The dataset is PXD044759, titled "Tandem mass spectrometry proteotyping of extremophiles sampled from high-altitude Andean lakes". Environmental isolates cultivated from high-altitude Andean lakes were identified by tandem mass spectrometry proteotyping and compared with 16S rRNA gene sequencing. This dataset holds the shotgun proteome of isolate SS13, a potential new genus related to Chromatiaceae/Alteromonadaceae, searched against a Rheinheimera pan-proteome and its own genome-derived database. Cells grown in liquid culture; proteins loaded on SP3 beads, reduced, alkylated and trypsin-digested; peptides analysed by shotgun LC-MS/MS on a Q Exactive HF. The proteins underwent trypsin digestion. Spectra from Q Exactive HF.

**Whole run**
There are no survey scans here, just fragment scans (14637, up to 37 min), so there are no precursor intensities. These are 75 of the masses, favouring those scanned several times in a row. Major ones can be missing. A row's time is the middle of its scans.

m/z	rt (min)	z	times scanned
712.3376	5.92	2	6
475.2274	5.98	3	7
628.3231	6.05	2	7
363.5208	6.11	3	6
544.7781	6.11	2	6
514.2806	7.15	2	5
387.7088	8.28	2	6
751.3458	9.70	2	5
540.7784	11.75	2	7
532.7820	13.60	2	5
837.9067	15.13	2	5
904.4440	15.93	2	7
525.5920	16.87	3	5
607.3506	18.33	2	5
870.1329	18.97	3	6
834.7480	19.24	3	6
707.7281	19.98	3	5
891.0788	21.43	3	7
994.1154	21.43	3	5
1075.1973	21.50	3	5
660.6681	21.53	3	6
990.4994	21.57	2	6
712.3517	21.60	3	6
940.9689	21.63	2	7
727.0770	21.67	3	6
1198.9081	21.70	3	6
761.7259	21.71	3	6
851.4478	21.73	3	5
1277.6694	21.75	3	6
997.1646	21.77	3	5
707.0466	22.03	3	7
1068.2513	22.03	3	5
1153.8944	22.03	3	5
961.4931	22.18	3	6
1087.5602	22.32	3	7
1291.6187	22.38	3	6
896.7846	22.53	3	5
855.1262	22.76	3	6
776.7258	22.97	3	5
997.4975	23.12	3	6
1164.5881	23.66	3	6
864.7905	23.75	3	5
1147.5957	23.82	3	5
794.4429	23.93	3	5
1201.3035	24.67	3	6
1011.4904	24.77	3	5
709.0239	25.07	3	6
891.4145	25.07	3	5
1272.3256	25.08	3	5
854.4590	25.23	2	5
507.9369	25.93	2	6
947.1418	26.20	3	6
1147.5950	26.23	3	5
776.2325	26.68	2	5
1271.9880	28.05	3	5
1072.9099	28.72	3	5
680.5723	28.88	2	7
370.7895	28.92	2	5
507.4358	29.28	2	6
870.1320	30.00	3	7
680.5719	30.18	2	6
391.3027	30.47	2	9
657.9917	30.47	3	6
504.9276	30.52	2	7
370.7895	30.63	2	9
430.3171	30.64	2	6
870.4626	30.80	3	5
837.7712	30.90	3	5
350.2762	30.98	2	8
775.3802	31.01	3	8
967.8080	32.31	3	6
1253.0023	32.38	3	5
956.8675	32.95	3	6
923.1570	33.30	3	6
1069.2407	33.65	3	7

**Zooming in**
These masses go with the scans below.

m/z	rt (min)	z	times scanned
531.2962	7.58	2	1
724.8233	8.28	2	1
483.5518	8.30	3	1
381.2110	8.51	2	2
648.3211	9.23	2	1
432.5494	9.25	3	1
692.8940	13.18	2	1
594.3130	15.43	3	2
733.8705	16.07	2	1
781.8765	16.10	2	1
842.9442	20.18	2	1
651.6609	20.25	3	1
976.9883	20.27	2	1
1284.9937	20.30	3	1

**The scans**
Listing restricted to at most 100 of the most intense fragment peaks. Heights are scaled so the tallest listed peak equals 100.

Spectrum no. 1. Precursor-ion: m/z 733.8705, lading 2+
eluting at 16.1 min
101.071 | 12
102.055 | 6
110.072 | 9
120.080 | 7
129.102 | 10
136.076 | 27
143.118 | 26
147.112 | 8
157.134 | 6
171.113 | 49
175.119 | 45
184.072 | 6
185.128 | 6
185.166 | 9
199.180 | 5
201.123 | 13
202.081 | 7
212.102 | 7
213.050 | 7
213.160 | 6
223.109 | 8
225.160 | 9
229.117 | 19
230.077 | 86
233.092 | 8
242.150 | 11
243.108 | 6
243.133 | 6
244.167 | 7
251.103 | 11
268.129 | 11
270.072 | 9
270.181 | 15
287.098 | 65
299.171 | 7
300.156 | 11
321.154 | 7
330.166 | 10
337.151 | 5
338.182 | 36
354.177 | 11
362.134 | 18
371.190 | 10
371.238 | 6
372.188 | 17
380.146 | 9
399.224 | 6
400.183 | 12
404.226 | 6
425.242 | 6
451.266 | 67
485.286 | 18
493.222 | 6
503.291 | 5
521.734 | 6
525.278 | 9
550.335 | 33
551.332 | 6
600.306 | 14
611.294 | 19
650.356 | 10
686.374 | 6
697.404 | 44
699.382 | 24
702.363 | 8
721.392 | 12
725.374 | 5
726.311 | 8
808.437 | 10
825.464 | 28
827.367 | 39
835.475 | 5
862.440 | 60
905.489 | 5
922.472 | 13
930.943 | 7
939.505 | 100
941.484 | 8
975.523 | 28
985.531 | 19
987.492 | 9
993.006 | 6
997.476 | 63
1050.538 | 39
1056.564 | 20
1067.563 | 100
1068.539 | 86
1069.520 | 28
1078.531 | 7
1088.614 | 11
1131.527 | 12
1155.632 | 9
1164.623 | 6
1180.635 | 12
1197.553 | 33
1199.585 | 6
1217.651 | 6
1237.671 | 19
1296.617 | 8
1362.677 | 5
First choice: NDGLQNQFVLYR
P(correct): 0.99
What each peak is: [(175.119, "y1"), (338.182, "y2"), (451.266, "y3"), (550.335, "y4"), (697.404, "y5"), (825.464, "y6"), (939.505, "y7"), (1067.563, "y8"), (1237.671, "y10"), (230.077, "b2"), (287.098, "b3"), (400.183, "b4"), (321.154, "y2-NH3"), (808.437, "y6-NH3"), (922.472, "y7-NH3"), (1050.538, "y8-NH3"), (213.050, "b2-NH3"), (270.072, "b3-NH3"), (202.081, "a2"), (372.188, "a4"), (143.118, "int(GL-CO)"), (171.113, "int(GL)"), (185.166, "int(VL-CO)"), (213.160, "int(VL)"), (242.150, "int(LQ)"), (243.108, "int(QN)"), (299.171, "int(GLQ)"), (101.071, "immonium Q"), (120.080, "immonium F"), (136.076, "immonium Y")]

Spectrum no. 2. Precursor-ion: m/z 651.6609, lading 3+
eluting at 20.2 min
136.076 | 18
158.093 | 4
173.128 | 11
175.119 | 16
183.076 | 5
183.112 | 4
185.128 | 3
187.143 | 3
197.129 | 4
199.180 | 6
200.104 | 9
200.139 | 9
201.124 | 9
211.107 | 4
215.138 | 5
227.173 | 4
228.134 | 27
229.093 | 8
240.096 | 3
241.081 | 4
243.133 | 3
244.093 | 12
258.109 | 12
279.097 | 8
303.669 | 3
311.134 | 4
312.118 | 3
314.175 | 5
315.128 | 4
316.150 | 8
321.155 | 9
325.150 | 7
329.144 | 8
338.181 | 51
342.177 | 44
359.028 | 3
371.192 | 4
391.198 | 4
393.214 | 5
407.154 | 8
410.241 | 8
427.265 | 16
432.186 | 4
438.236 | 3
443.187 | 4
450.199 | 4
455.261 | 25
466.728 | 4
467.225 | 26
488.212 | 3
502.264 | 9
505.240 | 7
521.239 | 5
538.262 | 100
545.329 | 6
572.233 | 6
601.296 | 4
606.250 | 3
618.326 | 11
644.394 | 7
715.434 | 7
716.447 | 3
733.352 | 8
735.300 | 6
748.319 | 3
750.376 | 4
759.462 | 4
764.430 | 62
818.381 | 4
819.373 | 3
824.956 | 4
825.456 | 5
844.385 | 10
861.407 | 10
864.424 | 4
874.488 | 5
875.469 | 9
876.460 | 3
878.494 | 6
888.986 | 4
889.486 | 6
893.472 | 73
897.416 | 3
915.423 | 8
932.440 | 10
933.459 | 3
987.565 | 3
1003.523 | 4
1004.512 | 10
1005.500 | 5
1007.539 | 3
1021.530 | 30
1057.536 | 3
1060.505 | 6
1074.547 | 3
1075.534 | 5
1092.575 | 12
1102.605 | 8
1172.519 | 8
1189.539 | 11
First choice: INNIFDQSQELLAEYR
P(correct): 0.99
What each peak is: [(175.119, "y1"), (338.181, "y2"), (467.225, "y3"), (538.262, "y4"), (764.430, "y6"), (893.472, "y7"), (1021.530, "y8"), (228.134, "b2"), (342.177, "b3"), (455.261, "b4"), (932.440, "b8"), (1060.505, "b9"), (1189.539, "b10"), (158.093, "y1-NH3"), (321.155, "y2-NH3"), (450.199, "y3-NH3"), (521.239, "y4-NH3"), (875.469, "y7-H2O"), (1003.523, "y8-H2O"), (1004.512, "y8-NH3"), (502.264, "y8-H2O++"), (211.107, "b2-NH3"), (325.150, "b3-NH3"), (438.236, "b4-NH3"), (915.423, "b8-NH3"), (1172.519, "b10-NH3"), (200.139, "a2"), (427.265, "a4"), (185.128, "int(LA)"), (199.180, "int(LL-CO)"), (215.138, "int(EL-CO)"), (227.173, "int(LL)"), (229.093, "int(NN)"), (240.096, "int(QE-H2O)"), (243.133, "int(EL)"), (244.093, "int(DQ)"), (258.109, "int(QE)"), (371.192, "int(QEL)"), (136.076, "immonium Y")]

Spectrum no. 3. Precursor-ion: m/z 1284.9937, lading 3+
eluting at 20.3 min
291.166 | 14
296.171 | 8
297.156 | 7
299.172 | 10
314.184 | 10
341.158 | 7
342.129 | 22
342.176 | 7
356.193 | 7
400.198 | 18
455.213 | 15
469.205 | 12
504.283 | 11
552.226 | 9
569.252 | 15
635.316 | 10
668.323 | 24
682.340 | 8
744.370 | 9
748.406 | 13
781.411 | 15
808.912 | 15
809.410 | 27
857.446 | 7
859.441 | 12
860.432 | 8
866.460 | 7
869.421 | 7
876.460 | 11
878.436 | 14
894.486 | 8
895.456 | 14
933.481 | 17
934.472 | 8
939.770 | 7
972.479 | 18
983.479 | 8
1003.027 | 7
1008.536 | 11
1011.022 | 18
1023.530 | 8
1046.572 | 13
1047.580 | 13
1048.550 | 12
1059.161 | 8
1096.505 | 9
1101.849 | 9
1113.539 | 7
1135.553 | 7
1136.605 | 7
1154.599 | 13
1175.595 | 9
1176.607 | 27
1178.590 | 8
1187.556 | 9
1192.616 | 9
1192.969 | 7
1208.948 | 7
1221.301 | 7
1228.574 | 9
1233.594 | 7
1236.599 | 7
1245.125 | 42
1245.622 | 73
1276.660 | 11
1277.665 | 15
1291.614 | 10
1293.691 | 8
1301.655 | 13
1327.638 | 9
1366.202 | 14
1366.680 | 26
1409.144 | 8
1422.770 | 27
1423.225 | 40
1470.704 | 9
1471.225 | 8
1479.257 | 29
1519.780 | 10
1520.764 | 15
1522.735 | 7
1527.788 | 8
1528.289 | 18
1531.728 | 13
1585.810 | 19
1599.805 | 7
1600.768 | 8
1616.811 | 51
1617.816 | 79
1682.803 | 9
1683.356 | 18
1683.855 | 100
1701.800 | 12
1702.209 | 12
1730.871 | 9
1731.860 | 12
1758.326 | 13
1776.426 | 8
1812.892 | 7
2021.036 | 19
First choice: NLPDEINVIIEIPANADPIKYEVDKDTGTVWVDR via the M+1 peak
P(correct): 0.90
What each peak is: [(933.481, "y8"), (1176.607, "y10"), (1291.614, "y11"), (1682.803, "y14"), (2021.036, "y17"), (1011.022, "y17++"), (1245.125, "y22++"), (1301.655, "y23++"), (1366.202, "y24++"), (1479.257, "y26++"), (1585.810, "y28++"), (1812.892, "y32++"), (1208.948, "y32+++"), (569.252, "b5"), (682.340, "b6"), (895.456, "b8"), (1008.536, "b9"), (1236.599, "y22-NH3++"), (1519.780, "y27-H2O++"), (552.226, "b5-NH3"), (878.436, "b8-NH3"), (342.129, "int(PDE)"), (455.213, "int(LPDE)"), (469.205, "int(PANAD)"), (668.323, "int(PDEINV)"), (1245.622, "y22++ iso1")]

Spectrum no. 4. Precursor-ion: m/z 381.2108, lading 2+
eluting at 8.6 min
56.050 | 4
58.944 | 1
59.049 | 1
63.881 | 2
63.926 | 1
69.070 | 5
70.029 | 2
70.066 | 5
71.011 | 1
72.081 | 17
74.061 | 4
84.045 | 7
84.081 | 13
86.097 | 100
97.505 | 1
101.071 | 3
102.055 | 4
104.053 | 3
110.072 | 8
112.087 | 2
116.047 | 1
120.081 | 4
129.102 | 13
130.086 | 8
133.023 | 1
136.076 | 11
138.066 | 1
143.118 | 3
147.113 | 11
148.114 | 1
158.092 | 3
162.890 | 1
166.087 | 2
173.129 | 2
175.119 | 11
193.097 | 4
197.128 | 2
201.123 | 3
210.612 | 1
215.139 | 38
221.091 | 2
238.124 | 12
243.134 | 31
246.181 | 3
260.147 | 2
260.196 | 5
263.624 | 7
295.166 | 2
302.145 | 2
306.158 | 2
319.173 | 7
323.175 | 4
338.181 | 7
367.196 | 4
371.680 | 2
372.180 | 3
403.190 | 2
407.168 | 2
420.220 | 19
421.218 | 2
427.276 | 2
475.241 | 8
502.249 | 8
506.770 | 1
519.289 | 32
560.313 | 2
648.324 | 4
First choice: IEVTGSR
P(correct): 0.95
What each peak is: [(175.119, "y1"), (319.173, "y3"), (420.220, "y4"), (210.612, "y4++"), (519.289, "y5"), (260.147, "y5++"), (243.134, "b2"), (158.092, "y1-NH3"), (302.145, "y3-NH3"), (403.190, "y4-NH3"), (215.139, "a2"), (173.129, "int(VT-CO)"), (201.123, "int(VT)"), (72.081, "immonium V"), (74.061, "immonium T"), (84.045, "immonium E-H2O"), (86.097, "immonium L/I"), (102.055, "immonium E"), (112.087, "immonium R-NH3")]

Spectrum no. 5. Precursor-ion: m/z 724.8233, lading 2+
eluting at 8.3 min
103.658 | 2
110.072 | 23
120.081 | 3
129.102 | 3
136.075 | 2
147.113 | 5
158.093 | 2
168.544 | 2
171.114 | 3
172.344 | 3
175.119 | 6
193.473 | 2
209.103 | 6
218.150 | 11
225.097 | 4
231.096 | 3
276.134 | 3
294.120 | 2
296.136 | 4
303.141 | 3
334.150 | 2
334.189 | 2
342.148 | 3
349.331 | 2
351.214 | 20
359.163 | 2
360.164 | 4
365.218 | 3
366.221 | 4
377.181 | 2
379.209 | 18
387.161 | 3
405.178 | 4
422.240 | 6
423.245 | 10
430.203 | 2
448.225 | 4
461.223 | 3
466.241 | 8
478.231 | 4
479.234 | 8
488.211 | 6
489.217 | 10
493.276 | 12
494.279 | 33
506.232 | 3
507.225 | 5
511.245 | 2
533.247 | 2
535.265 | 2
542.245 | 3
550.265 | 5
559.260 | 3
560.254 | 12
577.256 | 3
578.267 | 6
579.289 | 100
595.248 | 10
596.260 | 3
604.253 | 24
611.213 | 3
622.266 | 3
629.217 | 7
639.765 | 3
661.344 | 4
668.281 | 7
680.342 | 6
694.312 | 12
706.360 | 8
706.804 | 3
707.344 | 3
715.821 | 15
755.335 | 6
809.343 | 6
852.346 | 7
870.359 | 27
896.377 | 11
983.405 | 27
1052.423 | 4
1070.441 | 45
First choice: LGAHSSSDDPSGYR
P(correct): 0.99
What each peak is: [(175.119, "y1"), (579.289, "y5"), (694.312, "y6"), (809.343, "y7"), (405.178, "y7++"), (896.377, "y8"), (983.405, "y9"), (1070.441, "y10"), (604.253, "y11++"), (639.765, "y12++"), (668.281, "y13++"), (171.114, "b2"), (379.209, "b4"), (466.241, "b5"), (755.335, "b8"), (870.359, "b9"), (158.093, "y1-NH3"), (1052.423, "y10-H2O"), (595.248, "y11-H2O++"), (448.225, "b5-H2O"), (535.265, "b6-H2O"), (852.346, "b9-H2O"), (351.214, "a4"), (715.821, "precursor-H2O++"), (209.103, "int(AH)"), (225.097, "int(HS)"), (296.136, "int(AHS)"), (110.072, "immonium H"), (136.075, "immonium Y")]

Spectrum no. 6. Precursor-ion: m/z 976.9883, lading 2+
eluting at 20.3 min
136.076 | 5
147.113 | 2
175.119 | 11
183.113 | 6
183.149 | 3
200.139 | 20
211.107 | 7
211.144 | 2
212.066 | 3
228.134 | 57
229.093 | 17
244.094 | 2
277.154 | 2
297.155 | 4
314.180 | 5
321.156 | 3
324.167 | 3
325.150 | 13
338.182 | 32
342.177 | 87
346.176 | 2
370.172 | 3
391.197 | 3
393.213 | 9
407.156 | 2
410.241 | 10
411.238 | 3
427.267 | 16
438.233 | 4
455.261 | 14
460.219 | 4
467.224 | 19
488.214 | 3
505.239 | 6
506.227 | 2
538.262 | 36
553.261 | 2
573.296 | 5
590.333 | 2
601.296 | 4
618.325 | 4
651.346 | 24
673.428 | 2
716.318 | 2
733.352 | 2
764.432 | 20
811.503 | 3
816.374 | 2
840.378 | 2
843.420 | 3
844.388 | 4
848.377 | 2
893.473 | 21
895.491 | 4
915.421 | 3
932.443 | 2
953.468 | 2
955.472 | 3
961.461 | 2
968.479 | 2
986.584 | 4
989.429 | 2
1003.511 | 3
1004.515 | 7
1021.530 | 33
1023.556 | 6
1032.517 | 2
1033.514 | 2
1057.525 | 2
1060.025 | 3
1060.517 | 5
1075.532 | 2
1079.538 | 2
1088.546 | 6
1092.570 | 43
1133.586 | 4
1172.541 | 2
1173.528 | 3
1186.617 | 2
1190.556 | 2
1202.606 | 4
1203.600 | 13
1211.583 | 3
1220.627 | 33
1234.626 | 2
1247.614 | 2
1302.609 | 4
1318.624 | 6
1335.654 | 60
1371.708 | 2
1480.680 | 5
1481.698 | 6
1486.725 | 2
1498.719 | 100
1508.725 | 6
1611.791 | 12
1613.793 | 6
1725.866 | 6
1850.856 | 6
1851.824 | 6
Same neutral mass as scan 2, in a different charge state and at about the same time. The peaks in common include scan 2's b8, y1, y2, y3, y4, y6, y7 and y8.
First choice: INNIFDQSQELLAEYR
P(correct): 0.99
What each peak is: [(175.119, "y1"), (338.182, "y2"), (467.224, "y3"), (538.262, "y4"), (651.346, "y5"), (764.432, "y6"), (893.473, "y7"), (1021.530, "y8"), (1498.719, "y12"), (1611.791, "y13"), (228.134, "b2"), (342.177, "b3"), (455.261, "b4"), (932.443, "b8"), (321.156, "y2-NH3"), (1003.511, "y8-H2O"), (1481.698, "y12-NH3"), (211.107, "b2-NH3"), (324.167, "b3-H2O"), (325.150, "b3-NH3"), (438.233, "b4-NH3"), (915.421, "b8-NH3"), (200.139, "a2"), (314.180, "a3"), (427.267, "a4"), (968.479, "precursor-NH3++"), (229.093, "int(NN)"), (244.094, "int(DQ)"), (136.076, "immonium Y")]

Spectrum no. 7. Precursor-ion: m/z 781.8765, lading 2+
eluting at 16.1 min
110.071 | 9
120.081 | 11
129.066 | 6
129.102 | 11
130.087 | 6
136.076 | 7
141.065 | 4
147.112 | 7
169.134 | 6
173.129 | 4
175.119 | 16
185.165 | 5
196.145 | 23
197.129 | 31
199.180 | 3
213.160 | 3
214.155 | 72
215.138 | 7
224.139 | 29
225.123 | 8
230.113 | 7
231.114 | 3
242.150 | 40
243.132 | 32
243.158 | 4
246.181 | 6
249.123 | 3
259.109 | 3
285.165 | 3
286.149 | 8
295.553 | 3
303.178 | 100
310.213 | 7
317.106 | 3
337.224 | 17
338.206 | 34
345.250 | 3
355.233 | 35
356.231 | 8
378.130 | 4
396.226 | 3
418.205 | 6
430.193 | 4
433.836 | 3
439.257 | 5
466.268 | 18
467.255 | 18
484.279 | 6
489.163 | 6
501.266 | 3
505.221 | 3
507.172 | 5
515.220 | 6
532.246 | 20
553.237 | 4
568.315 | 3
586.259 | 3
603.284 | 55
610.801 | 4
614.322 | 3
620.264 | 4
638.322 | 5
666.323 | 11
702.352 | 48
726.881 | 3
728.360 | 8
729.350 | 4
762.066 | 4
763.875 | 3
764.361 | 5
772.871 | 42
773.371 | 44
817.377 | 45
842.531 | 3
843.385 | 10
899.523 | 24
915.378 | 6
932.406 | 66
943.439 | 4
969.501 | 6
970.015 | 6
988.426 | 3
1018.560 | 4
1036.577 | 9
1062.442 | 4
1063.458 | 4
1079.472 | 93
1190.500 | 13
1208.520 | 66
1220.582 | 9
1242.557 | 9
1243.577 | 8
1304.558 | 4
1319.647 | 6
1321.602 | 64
First choice: QLLEFDDVANDQR
P(correct): 0.99
What each peak is: [(175.119, "y1"), (303.178, "y2"), (418.205, "y3"), (532.246, "y4"), (603.284, "y5"), (702.352, "y6"), (817.377, "y7"), (932.406, "y8"), (1079.472, "y9"), (1208.520, "y10"), (1321.602, "y11"), (242.150, "b2"), (355.233, "b3"), (484.279, "b4"), (285.165, "y2-H2O"), (286.149, "y2-NH3"), (515.220, "y4-NH3"), (586.259, "y5-NH3"), (915.378, "y8-NH3"), (1062.442, "y9-NH3"), (1190.500, "y10-H2O"), (1304.558, "y11-NH3"), (224.139, "b2-H2O"), (225.123, "b2-NH3"), (337.224, "b3-H2O"), (338.206, "b3-NH3"), (466.268, "b4-H2O"), (467.255, "b4-NH3"), (614.322, "b5-NH3"), (728.360, "b6-H2O"), (729.350, "b6-NH3"), (843.385, "b7-H2O"), (943.439, "b8-NH3"), (1242.557, "b11-H2O"), (214.155, "a2"), (772.871, "precursor-H2O++"), (773.371, "precursor-NH3++"), (215.138, "int(LE-CO)"), (243.132, "int(LE)"), (378.130, "int(FDD)"), (507.172, "int(EFDD)"), (120.081, "immonium F")]

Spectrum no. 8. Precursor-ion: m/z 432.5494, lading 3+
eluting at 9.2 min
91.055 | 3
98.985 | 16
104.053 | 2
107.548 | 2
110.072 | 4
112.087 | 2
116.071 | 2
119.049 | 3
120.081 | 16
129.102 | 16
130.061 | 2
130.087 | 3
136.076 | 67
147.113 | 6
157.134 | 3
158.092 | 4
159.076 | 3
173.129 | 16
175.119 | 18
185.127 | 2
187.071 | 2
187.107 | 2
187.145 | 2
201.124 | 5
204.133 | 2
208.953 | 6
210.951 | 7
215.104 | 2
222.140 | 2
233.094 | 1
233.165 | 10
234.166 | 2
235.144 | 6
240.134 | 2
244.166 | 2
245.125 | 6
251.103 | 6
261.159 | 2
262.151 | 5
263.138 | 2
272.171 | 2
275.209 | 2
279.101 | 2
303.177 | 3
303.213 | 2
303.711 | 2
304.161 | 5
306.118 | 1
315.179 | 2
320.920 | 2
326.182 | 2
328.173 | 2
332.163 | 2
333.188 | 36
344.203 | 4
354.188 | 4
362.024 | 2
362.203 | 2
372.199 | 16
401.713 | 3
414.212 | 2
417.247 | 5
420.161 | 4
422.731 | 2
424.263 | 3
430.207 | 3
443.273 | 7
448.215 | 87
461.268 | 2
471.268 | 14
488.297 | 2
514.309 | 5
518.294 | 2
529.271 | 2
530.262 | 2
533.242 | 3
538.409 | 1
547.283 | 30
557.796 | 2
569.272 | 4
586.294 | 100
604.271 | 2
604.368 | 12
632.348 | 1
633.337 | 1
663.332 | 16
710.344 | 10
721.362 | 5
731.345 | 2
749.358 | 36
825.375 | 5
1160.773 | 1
First choice: RGGTVDYVDASR
P(correct): 0.99
What each peak is: [(175.119, "y1"), (262.151, "y2"), (333.188, "y3"), (448.215, "y4"), (547.283, "y5"), (710.344, "y6"), (825.375, "y7"), (372.199, "b4"), (471.268, "b5"), (586.294, "b6"), (749.358, "b7"), (158.092, "y1-NH3"), (245.125, "y2-NH3"), (315.179, "y3-H2O"), (430.207, "y4-H2O"), (529.271, "y5-H2O"), (530.262, "y5-NH3"), (533.242, "y10-NH3++"), (354.188, "b4-H2O"), (569.272, "b6-NH3"), (731.345, "b7-H2O"), (344.203, "a4"), (443.273, "a5"), (721.362, "a7"), (159.076, "int(GT)"), (173.129, "int(TV-CO)"), (187.071, "int(DA)"), (187.107, "int(VD-CO)"), (201.124, "int(TV)"), (215.104, "int(VD)"), (235.144, "int(YV-CO)"), (263.138, "int(YV)"), (112.087, "immonium R-NH3"), (136.076, "immonium Y")]

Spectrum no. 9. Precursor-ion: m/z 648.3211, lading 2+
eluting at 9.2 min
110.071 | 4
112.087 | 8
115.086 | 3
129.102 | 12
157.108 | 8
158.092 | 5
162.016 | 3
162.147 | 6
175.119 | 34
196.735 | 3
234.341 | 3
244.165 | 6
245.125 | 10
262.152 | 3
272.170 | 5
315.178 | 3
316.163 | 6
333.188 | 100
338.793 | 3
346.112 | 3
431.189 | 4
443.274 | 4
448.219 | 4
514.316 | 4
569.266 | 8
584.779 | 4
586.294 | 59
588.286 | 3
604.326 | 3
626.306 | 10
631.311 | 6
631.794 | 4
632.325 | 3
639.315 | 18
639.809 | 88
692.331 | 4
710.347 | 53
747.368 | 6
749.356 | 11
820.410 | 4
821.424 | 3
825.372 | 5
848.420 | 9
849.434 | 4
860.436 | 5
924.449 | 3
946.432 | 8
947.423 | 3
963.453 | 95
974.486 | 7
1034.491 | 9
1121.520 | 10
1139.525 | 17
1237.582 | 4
Same neutral mass as scan 8, at another charge and at about the same time. Shared peaks include scan 8's b6, b7, y1, y2, y3, y4, y6 and y7.
First choice: RGGTVDYVDASR
P(correct): 0.99
What each peak is: [(175.119, "y1"), (262.152, "y2"), (333.188, "y3"), (448.219, "y4"), (710.347, "y6"), (825.372, "y7"), (924.449, "y8"), (1139.525, "y11"), (586.294, "b6"), (749.356, "b7"), (848.420, "b8"), (963.453, "b9"), (1034.491, "b10"), (1121.520, "b11"), (157.108, "y1-H2O"), (158.092, "y1-NH3"), (245.125, "y2-NH3"), (315.178, "y3-H2O"), (316.163, "y3-NH3"), (431.189, "y4-NH3"), (692.331, "y6-H2O"), (569.266, "b6-NH3"), (946.432, "b9-NH3"), (639.315, "precursor-H2O++"), (639.809, "precursor-NH3++"), (112.087, "immonium R-NH3")]

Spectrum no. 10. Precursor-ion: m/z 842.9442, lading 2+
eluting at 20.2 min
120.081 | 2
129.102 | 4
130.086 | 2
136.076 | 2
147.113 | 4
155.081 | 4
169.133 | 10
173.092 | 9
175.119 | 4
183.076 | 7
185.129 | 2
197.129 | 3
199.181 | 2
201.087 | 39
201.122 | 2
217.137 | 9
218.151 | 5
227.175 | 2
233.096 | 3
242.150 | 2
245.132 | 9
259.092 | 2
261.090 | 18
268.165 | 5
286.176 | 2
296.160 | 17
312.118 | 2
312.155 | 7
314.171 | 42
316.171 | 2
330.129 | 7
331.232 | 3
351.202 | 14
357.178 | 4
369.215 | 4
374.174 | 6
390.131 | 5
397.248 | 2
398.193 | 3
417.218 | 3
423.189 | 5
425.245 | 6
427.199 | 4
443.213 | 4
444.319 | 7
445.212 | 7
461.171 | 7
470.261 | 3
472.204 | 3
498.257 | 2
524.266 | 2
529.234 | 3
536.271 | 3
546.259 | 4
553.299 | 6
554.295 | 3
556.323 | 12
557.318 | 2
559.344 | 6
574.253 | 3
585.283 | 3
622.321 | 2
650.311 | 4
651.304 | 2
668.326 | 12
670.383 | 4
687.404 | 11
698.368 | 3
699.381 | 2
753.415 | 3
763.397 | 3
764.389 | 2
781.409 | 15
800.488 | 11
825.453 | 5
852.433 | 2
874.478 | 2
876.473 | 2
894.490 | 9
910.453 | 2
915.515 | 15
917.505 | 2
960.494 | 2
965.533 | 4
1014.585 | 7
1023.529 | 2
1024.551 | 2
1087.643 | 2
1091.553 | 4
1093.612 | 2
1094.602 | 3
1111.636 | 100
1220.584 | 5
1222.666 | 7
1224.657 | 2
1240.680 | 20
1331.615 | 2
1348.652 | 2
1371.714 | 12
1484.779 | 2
First choice: EALMEPVDIQDLIAK
P(correct): 0.99
What each peak is: [(147.113, "y1"), (218.151, "y2"), (331.232, "y3"), (444.319, "y4"), (559.344, "y5"), (687.404, "y6"), (800.488, "y7"), (915.515, "y8"), (1014.585, "y9"), (1111.636, "y10"), (556.323, "y10++"), (1240.680, "y11"), (1371.714, "y12"), (201.087, "b2"), (314.171, "b3"), (445.212, "b4"), (574.253, "b5"), (129.102, "y1-H2O"), (130.086, "y1-NH3"), (201.122, "y2-NH3"), (670.383, "y6-NH3"), (1094.602, "y10-NH3"), (1222.666, "y11-H2O"), (183.076, "b2-H2O"), (296.160, "b3-H2O"), (427.199, "b4-H2O"), (173.092, "a2"), (286.176, "a3"), (417.218, "a4"), (546.259, "a5"), (169.133, "int(PV-CO)"), (185.129, "int(AL)"), (197.129, "int(PV)"), (199.181, "int(LI-CO)"), (217.137, "int(LM-CO)"), (227.175, "int(LI)"), (233.096, "int(ME-CO)"), (242.150, "int(IQ)"), (245.132, "int(LM)"), (261.090, "int(ME)"), (312.155, "int(PVD)"), (316.171, "int(ALM)"), (357.178, "int(DIQ)"), (374.174, "int(LME)"), (470.261, "int(IQDL)"), (472.204, "int(DIQD)"), (553.299, "int(PVDIQ)"), (668.326, "int(PVDIQD)")]

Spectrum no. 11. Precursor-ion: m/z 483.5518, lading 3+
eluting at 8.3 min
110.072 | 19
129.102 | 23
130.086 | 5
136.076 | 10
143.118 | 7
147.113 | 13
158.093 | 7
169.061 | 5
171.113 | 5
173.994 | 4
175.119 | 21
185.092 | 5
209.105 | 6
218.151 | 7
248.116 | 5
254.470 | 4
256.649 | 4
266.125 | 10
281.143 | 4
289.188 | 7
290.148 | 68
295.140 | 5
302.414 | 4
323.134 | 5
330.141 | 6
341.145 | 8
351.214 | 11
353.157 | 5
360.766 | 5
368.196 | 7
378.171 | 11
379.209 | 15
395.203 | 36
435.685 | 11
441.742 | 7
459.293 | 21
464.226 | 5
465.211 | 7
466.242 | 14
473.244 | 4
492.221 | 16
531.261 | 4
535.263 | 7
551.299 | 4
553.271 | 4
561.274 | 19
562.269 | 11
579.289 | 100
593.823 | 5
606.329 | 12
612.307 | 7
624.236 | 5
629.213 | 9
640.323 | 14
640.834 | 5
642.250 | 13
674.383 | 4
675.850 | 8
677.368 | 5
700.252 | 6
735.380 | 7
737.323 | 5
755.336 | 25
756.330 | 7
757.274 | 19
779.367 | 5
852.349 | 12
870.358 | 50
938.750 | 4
The same neutral mass as scan 5, at another charge and at about the same time. Shared peaks include that scan's b2, b4, b5, b8, b9, y1 and y5.
First choice: LGAHSSSDDPSGYR
P(correct): 0.99
What each peak is: [(175.119, "y1"), (395.203, "y3"), (579.289, "y5"), (290.148, "y5++"), (171.113, "b2"), (379.209, "b4"), (466.242, "b5"), (553.271, "b6"), (755.336, "b8"), (378.171, "b8++"), (870.358, "b9"), (435.685, "b9++"), (158.093, "y1-NH3"), (464.226, "y4-H2O"), (465.211, "y4-NH3"), (561.274, "y5-H2O"), (562.269, "y5-NH3"), (281.143, "y5-H2O++"), (535.263, "b6-H2O"), (737.323, "b8-H2O"), (852.349, "b9-H2O"), (143.118, "a2"), (351.214, "a4"), (185.092, "int(PS)"), (209.105, "int(AH)"), (266.125, "int(GAH)"), (353.157, "int(GAHS)"), (110.072, "immonium H"), (136.076, "immonium Y")]

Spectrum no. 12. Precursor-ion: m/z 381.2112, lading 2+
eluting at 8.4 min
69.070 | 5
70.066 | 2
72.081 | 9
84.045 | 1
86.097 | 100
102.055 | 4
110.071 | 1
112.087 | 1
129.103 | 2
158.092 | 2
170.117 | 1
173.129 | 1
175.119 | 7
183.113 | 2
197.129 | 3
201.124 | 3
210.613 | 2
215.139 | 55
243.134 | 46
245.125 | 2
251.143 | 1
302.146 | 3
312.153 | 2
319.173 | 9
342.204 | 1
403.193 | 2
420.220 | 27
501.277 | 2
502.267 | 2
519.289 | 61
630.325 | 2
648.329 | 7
The same precursor as scan 4 and at about the same time. The peaks in common include scan 4's b2, y1, y3, y4, y4++ and y5.
First choice: IEVTGSR
P(correct): 0.98
What each peak is: [(175.119, "y1"), (319.173, "y3"), (420.220, "y4"), (210.613, "y4++"), (519.289, "y5"), (648.329, "y6"), (243.134, "b2"), (342.204, "b3"), (158.092, "y1-NH3"), (245.125, "y2-NH3"), (302.146, "y3-NH3"), (403.193, "y4-NH3"), (501.277, "y5-H2O"), (502.267, "y5-NH3"), (251.143, "y5-H2O++"), (630.325, "y6-H2O"), (215.139, "a2"), (173.129, "int(VT-CO)"), (183.113, "int(VT-H2O)"), (201.124, "int(VT)"), (72.081, "immonium V"), (84.045, "immonium E-H2O"), (86.097, "immonium L/I"), (102.055, "immonium E"), (112.087, "immonium R-NH3")]

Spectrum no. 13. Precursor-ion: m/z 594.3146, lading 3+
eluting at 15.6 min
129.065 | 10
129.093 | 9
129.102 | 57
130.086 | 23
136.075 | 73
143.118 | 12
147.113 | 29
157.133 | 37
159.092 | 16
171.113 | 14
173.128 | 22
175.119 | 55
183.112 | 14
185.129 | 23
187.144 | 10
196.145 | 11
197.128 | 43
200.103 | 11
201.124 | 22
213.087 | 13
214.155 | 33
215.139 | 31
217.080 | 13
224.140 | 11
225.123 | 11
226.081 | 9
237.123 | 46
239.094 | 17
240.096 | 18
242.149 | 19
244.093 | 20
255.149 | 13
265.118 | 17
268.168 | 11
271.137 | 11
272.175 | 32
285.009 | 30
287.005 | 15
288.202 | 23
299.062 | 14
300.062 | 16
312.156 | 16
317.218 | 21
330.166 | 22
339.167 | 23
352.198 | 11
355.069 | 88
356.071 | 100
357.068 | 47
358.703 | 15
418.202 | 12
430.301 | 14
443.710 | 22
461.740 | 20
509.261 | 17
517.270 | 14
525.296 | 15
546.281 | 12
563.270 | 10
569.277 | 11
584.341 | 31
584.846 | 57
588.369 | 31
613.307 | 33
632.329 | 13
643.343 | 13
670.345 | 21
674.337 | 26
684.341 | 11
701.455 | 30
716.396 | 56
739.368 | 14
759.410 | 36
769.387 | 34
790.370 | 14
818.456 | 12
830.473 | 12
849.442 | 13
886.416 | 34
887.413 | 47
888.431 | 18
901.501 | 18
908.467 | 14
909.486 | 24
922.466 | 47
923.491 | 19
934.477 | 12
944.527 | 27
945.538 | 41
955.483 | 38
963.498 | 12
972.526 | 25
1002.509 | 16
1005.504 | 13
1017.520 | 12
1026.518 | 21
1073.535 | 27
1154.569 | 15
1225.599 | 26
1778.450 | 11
First choice: LSELIAQAWHTNEIR
P(correct): 0.99
What each peak is: [(175.119, "y1"), (288.202, "y2"), (632.329, "y5"), (769.387, "y6"), (955.483, "y7"), (1026.518, "y8"), (1154.569, "y9"), (1225.599, "y10"), (613.307, "y10++"), (201.124, "b2"), (330.166, "b3"), (569.277, "y9-NH3++"), (183.112, "b2-H2O"), (312.156, "b3-H2O"), (674.337, "b12-NH3++"), (173.128, "a2"), (159.092, "immonium W")]

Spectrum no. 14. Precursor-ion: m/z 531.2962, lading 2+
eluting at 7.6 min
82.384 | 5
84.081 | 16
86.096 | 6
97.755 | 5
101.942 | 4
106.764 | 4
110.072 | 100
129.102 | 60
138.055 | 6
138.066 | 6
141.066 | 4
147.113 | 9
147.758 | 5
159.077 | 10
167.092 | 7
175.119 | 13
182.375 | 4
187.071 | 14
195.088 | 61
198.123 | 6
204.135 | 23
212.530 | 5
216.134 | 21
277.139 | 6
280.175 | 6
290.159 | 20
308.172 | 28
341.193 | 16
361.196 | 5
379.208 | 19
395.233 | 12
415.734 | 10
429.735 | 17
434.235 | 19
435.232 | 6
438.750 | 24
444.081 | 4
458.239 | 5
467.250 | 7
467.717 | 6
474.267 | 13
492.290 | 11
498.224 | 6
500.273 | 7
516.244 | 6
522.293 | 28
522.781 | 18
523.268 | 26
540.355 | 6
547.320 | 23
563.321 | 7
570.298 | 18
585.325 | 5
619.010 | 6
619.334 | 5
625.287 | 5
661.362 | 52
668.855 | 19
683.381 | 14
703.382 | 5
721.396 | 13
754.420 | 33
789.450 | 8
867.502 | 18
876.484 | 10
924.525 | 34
First choice: HGIAIAGTHGK
P(correct): 0.99
What each peak is: [(147.113, "y1"), (204.135, "y2"), (341.193, "y3"), (570.298, "y6"), (683.381, "y7"), (754.420, "y8"), (867.502, "y9"), (924.525, "y10"), (195.088, "b2"), (308.172, "b3"), (379.208, "b4"), (492.290, "b5"), (721.396, "b8"), (429.735, "b9++"), (458.239, "b10++"), (129.102, "y1-H2O"), (277.139, "y6-NH3++"), (290.159, "b3-H2O"), (703.382, "b8-H2O"), (167.092, "a2"), (280.175, "a3"), (522.293, "precursor-H2O++"), (522.781, "precursor-NH3++"), (141.066, "int(GT-H2O)"), (159.077, "int(GT)"), (84.081, "immonium K-NH3"), (86.096, "immonium L/I"), (110.072, "immonium H")]

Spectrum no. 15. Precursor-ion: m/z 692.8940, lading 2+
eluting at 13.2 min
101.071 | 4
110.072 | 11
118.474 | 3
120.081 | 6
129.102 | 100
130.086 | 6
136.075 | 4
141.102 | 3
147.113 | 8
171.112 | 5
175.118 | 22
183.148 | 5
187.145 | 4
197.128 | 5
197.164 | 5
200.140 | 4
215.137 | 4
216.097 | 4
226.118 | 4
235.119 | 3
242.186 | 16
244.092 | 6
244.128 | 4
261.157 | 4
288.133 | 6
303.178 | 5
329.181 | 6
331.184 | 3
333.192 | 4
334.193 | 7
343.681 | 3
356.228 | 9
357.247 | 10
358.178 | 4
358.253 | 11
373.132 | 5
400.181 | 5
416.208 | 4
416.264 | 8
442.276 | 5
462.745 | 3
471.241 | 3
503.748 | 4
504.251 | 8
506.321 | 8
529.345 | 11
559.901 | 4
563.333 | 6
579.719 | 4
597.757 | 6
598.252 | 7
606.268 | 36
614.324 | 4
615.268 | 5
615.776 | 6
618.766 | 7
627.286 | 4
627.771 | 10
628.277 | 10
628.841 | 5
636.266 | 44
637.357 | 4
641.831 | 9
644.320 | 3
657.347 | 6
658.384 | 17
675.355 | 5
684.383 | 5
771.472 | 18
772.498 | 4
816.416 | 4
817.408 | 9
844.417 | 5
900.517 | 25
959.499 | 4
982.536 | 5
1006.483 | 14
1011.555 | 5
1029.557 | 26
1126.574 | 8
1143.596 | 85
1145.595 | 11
First choice: IKNEELELLQR
P(correct): 0.99
What each peak is: [(175.118, "y1"), (303.178, "y2"), (416.264, "y3"), (529.345, "y4"), (658.384, "y5"), (771.472, "y6"), (900.517, "y7"), (1029.557, "y8"), (1143.596, "y9"), (242.186, "b2"), (356.228, "b3"), (614.324, "b5"), (1011.555, "y8-H2O"), (1126.574, "y9-NH3"), (684.383, "precursor-NH3++"), (373.132, "int(NEE)"), (101.071, "immonium Q")]

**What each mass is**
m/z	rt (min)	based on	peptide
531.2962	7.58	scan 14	HGIAIAGTHGK
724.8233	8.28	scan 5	LGAHSSSDDPSGYR
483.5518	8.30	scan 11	LGAHSSSDDPSGYR
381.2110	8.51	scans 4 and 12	IEVTGSR
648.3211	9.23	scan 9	RGGTVDYVDASR
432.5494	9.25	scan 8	RGGTVDYVDASR
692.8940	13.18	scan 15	IKNEELELLQR
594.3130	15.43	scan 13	LSELIAQAWHTNEIR
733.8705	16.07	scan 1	NDGLQNQFVLYR
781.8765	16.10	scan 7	QLLEFDDVANDQR
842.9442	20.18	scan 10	EALMEPVDIQDLIAK
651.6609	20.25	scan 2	INNIFDQSQELLAEYR
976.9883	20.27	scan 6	INNIFDQSQELLAEYR
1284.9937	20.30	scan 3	NLPDEINVIIEIPANADPIKYEVDKDTGTVWVDR via the M+1 peak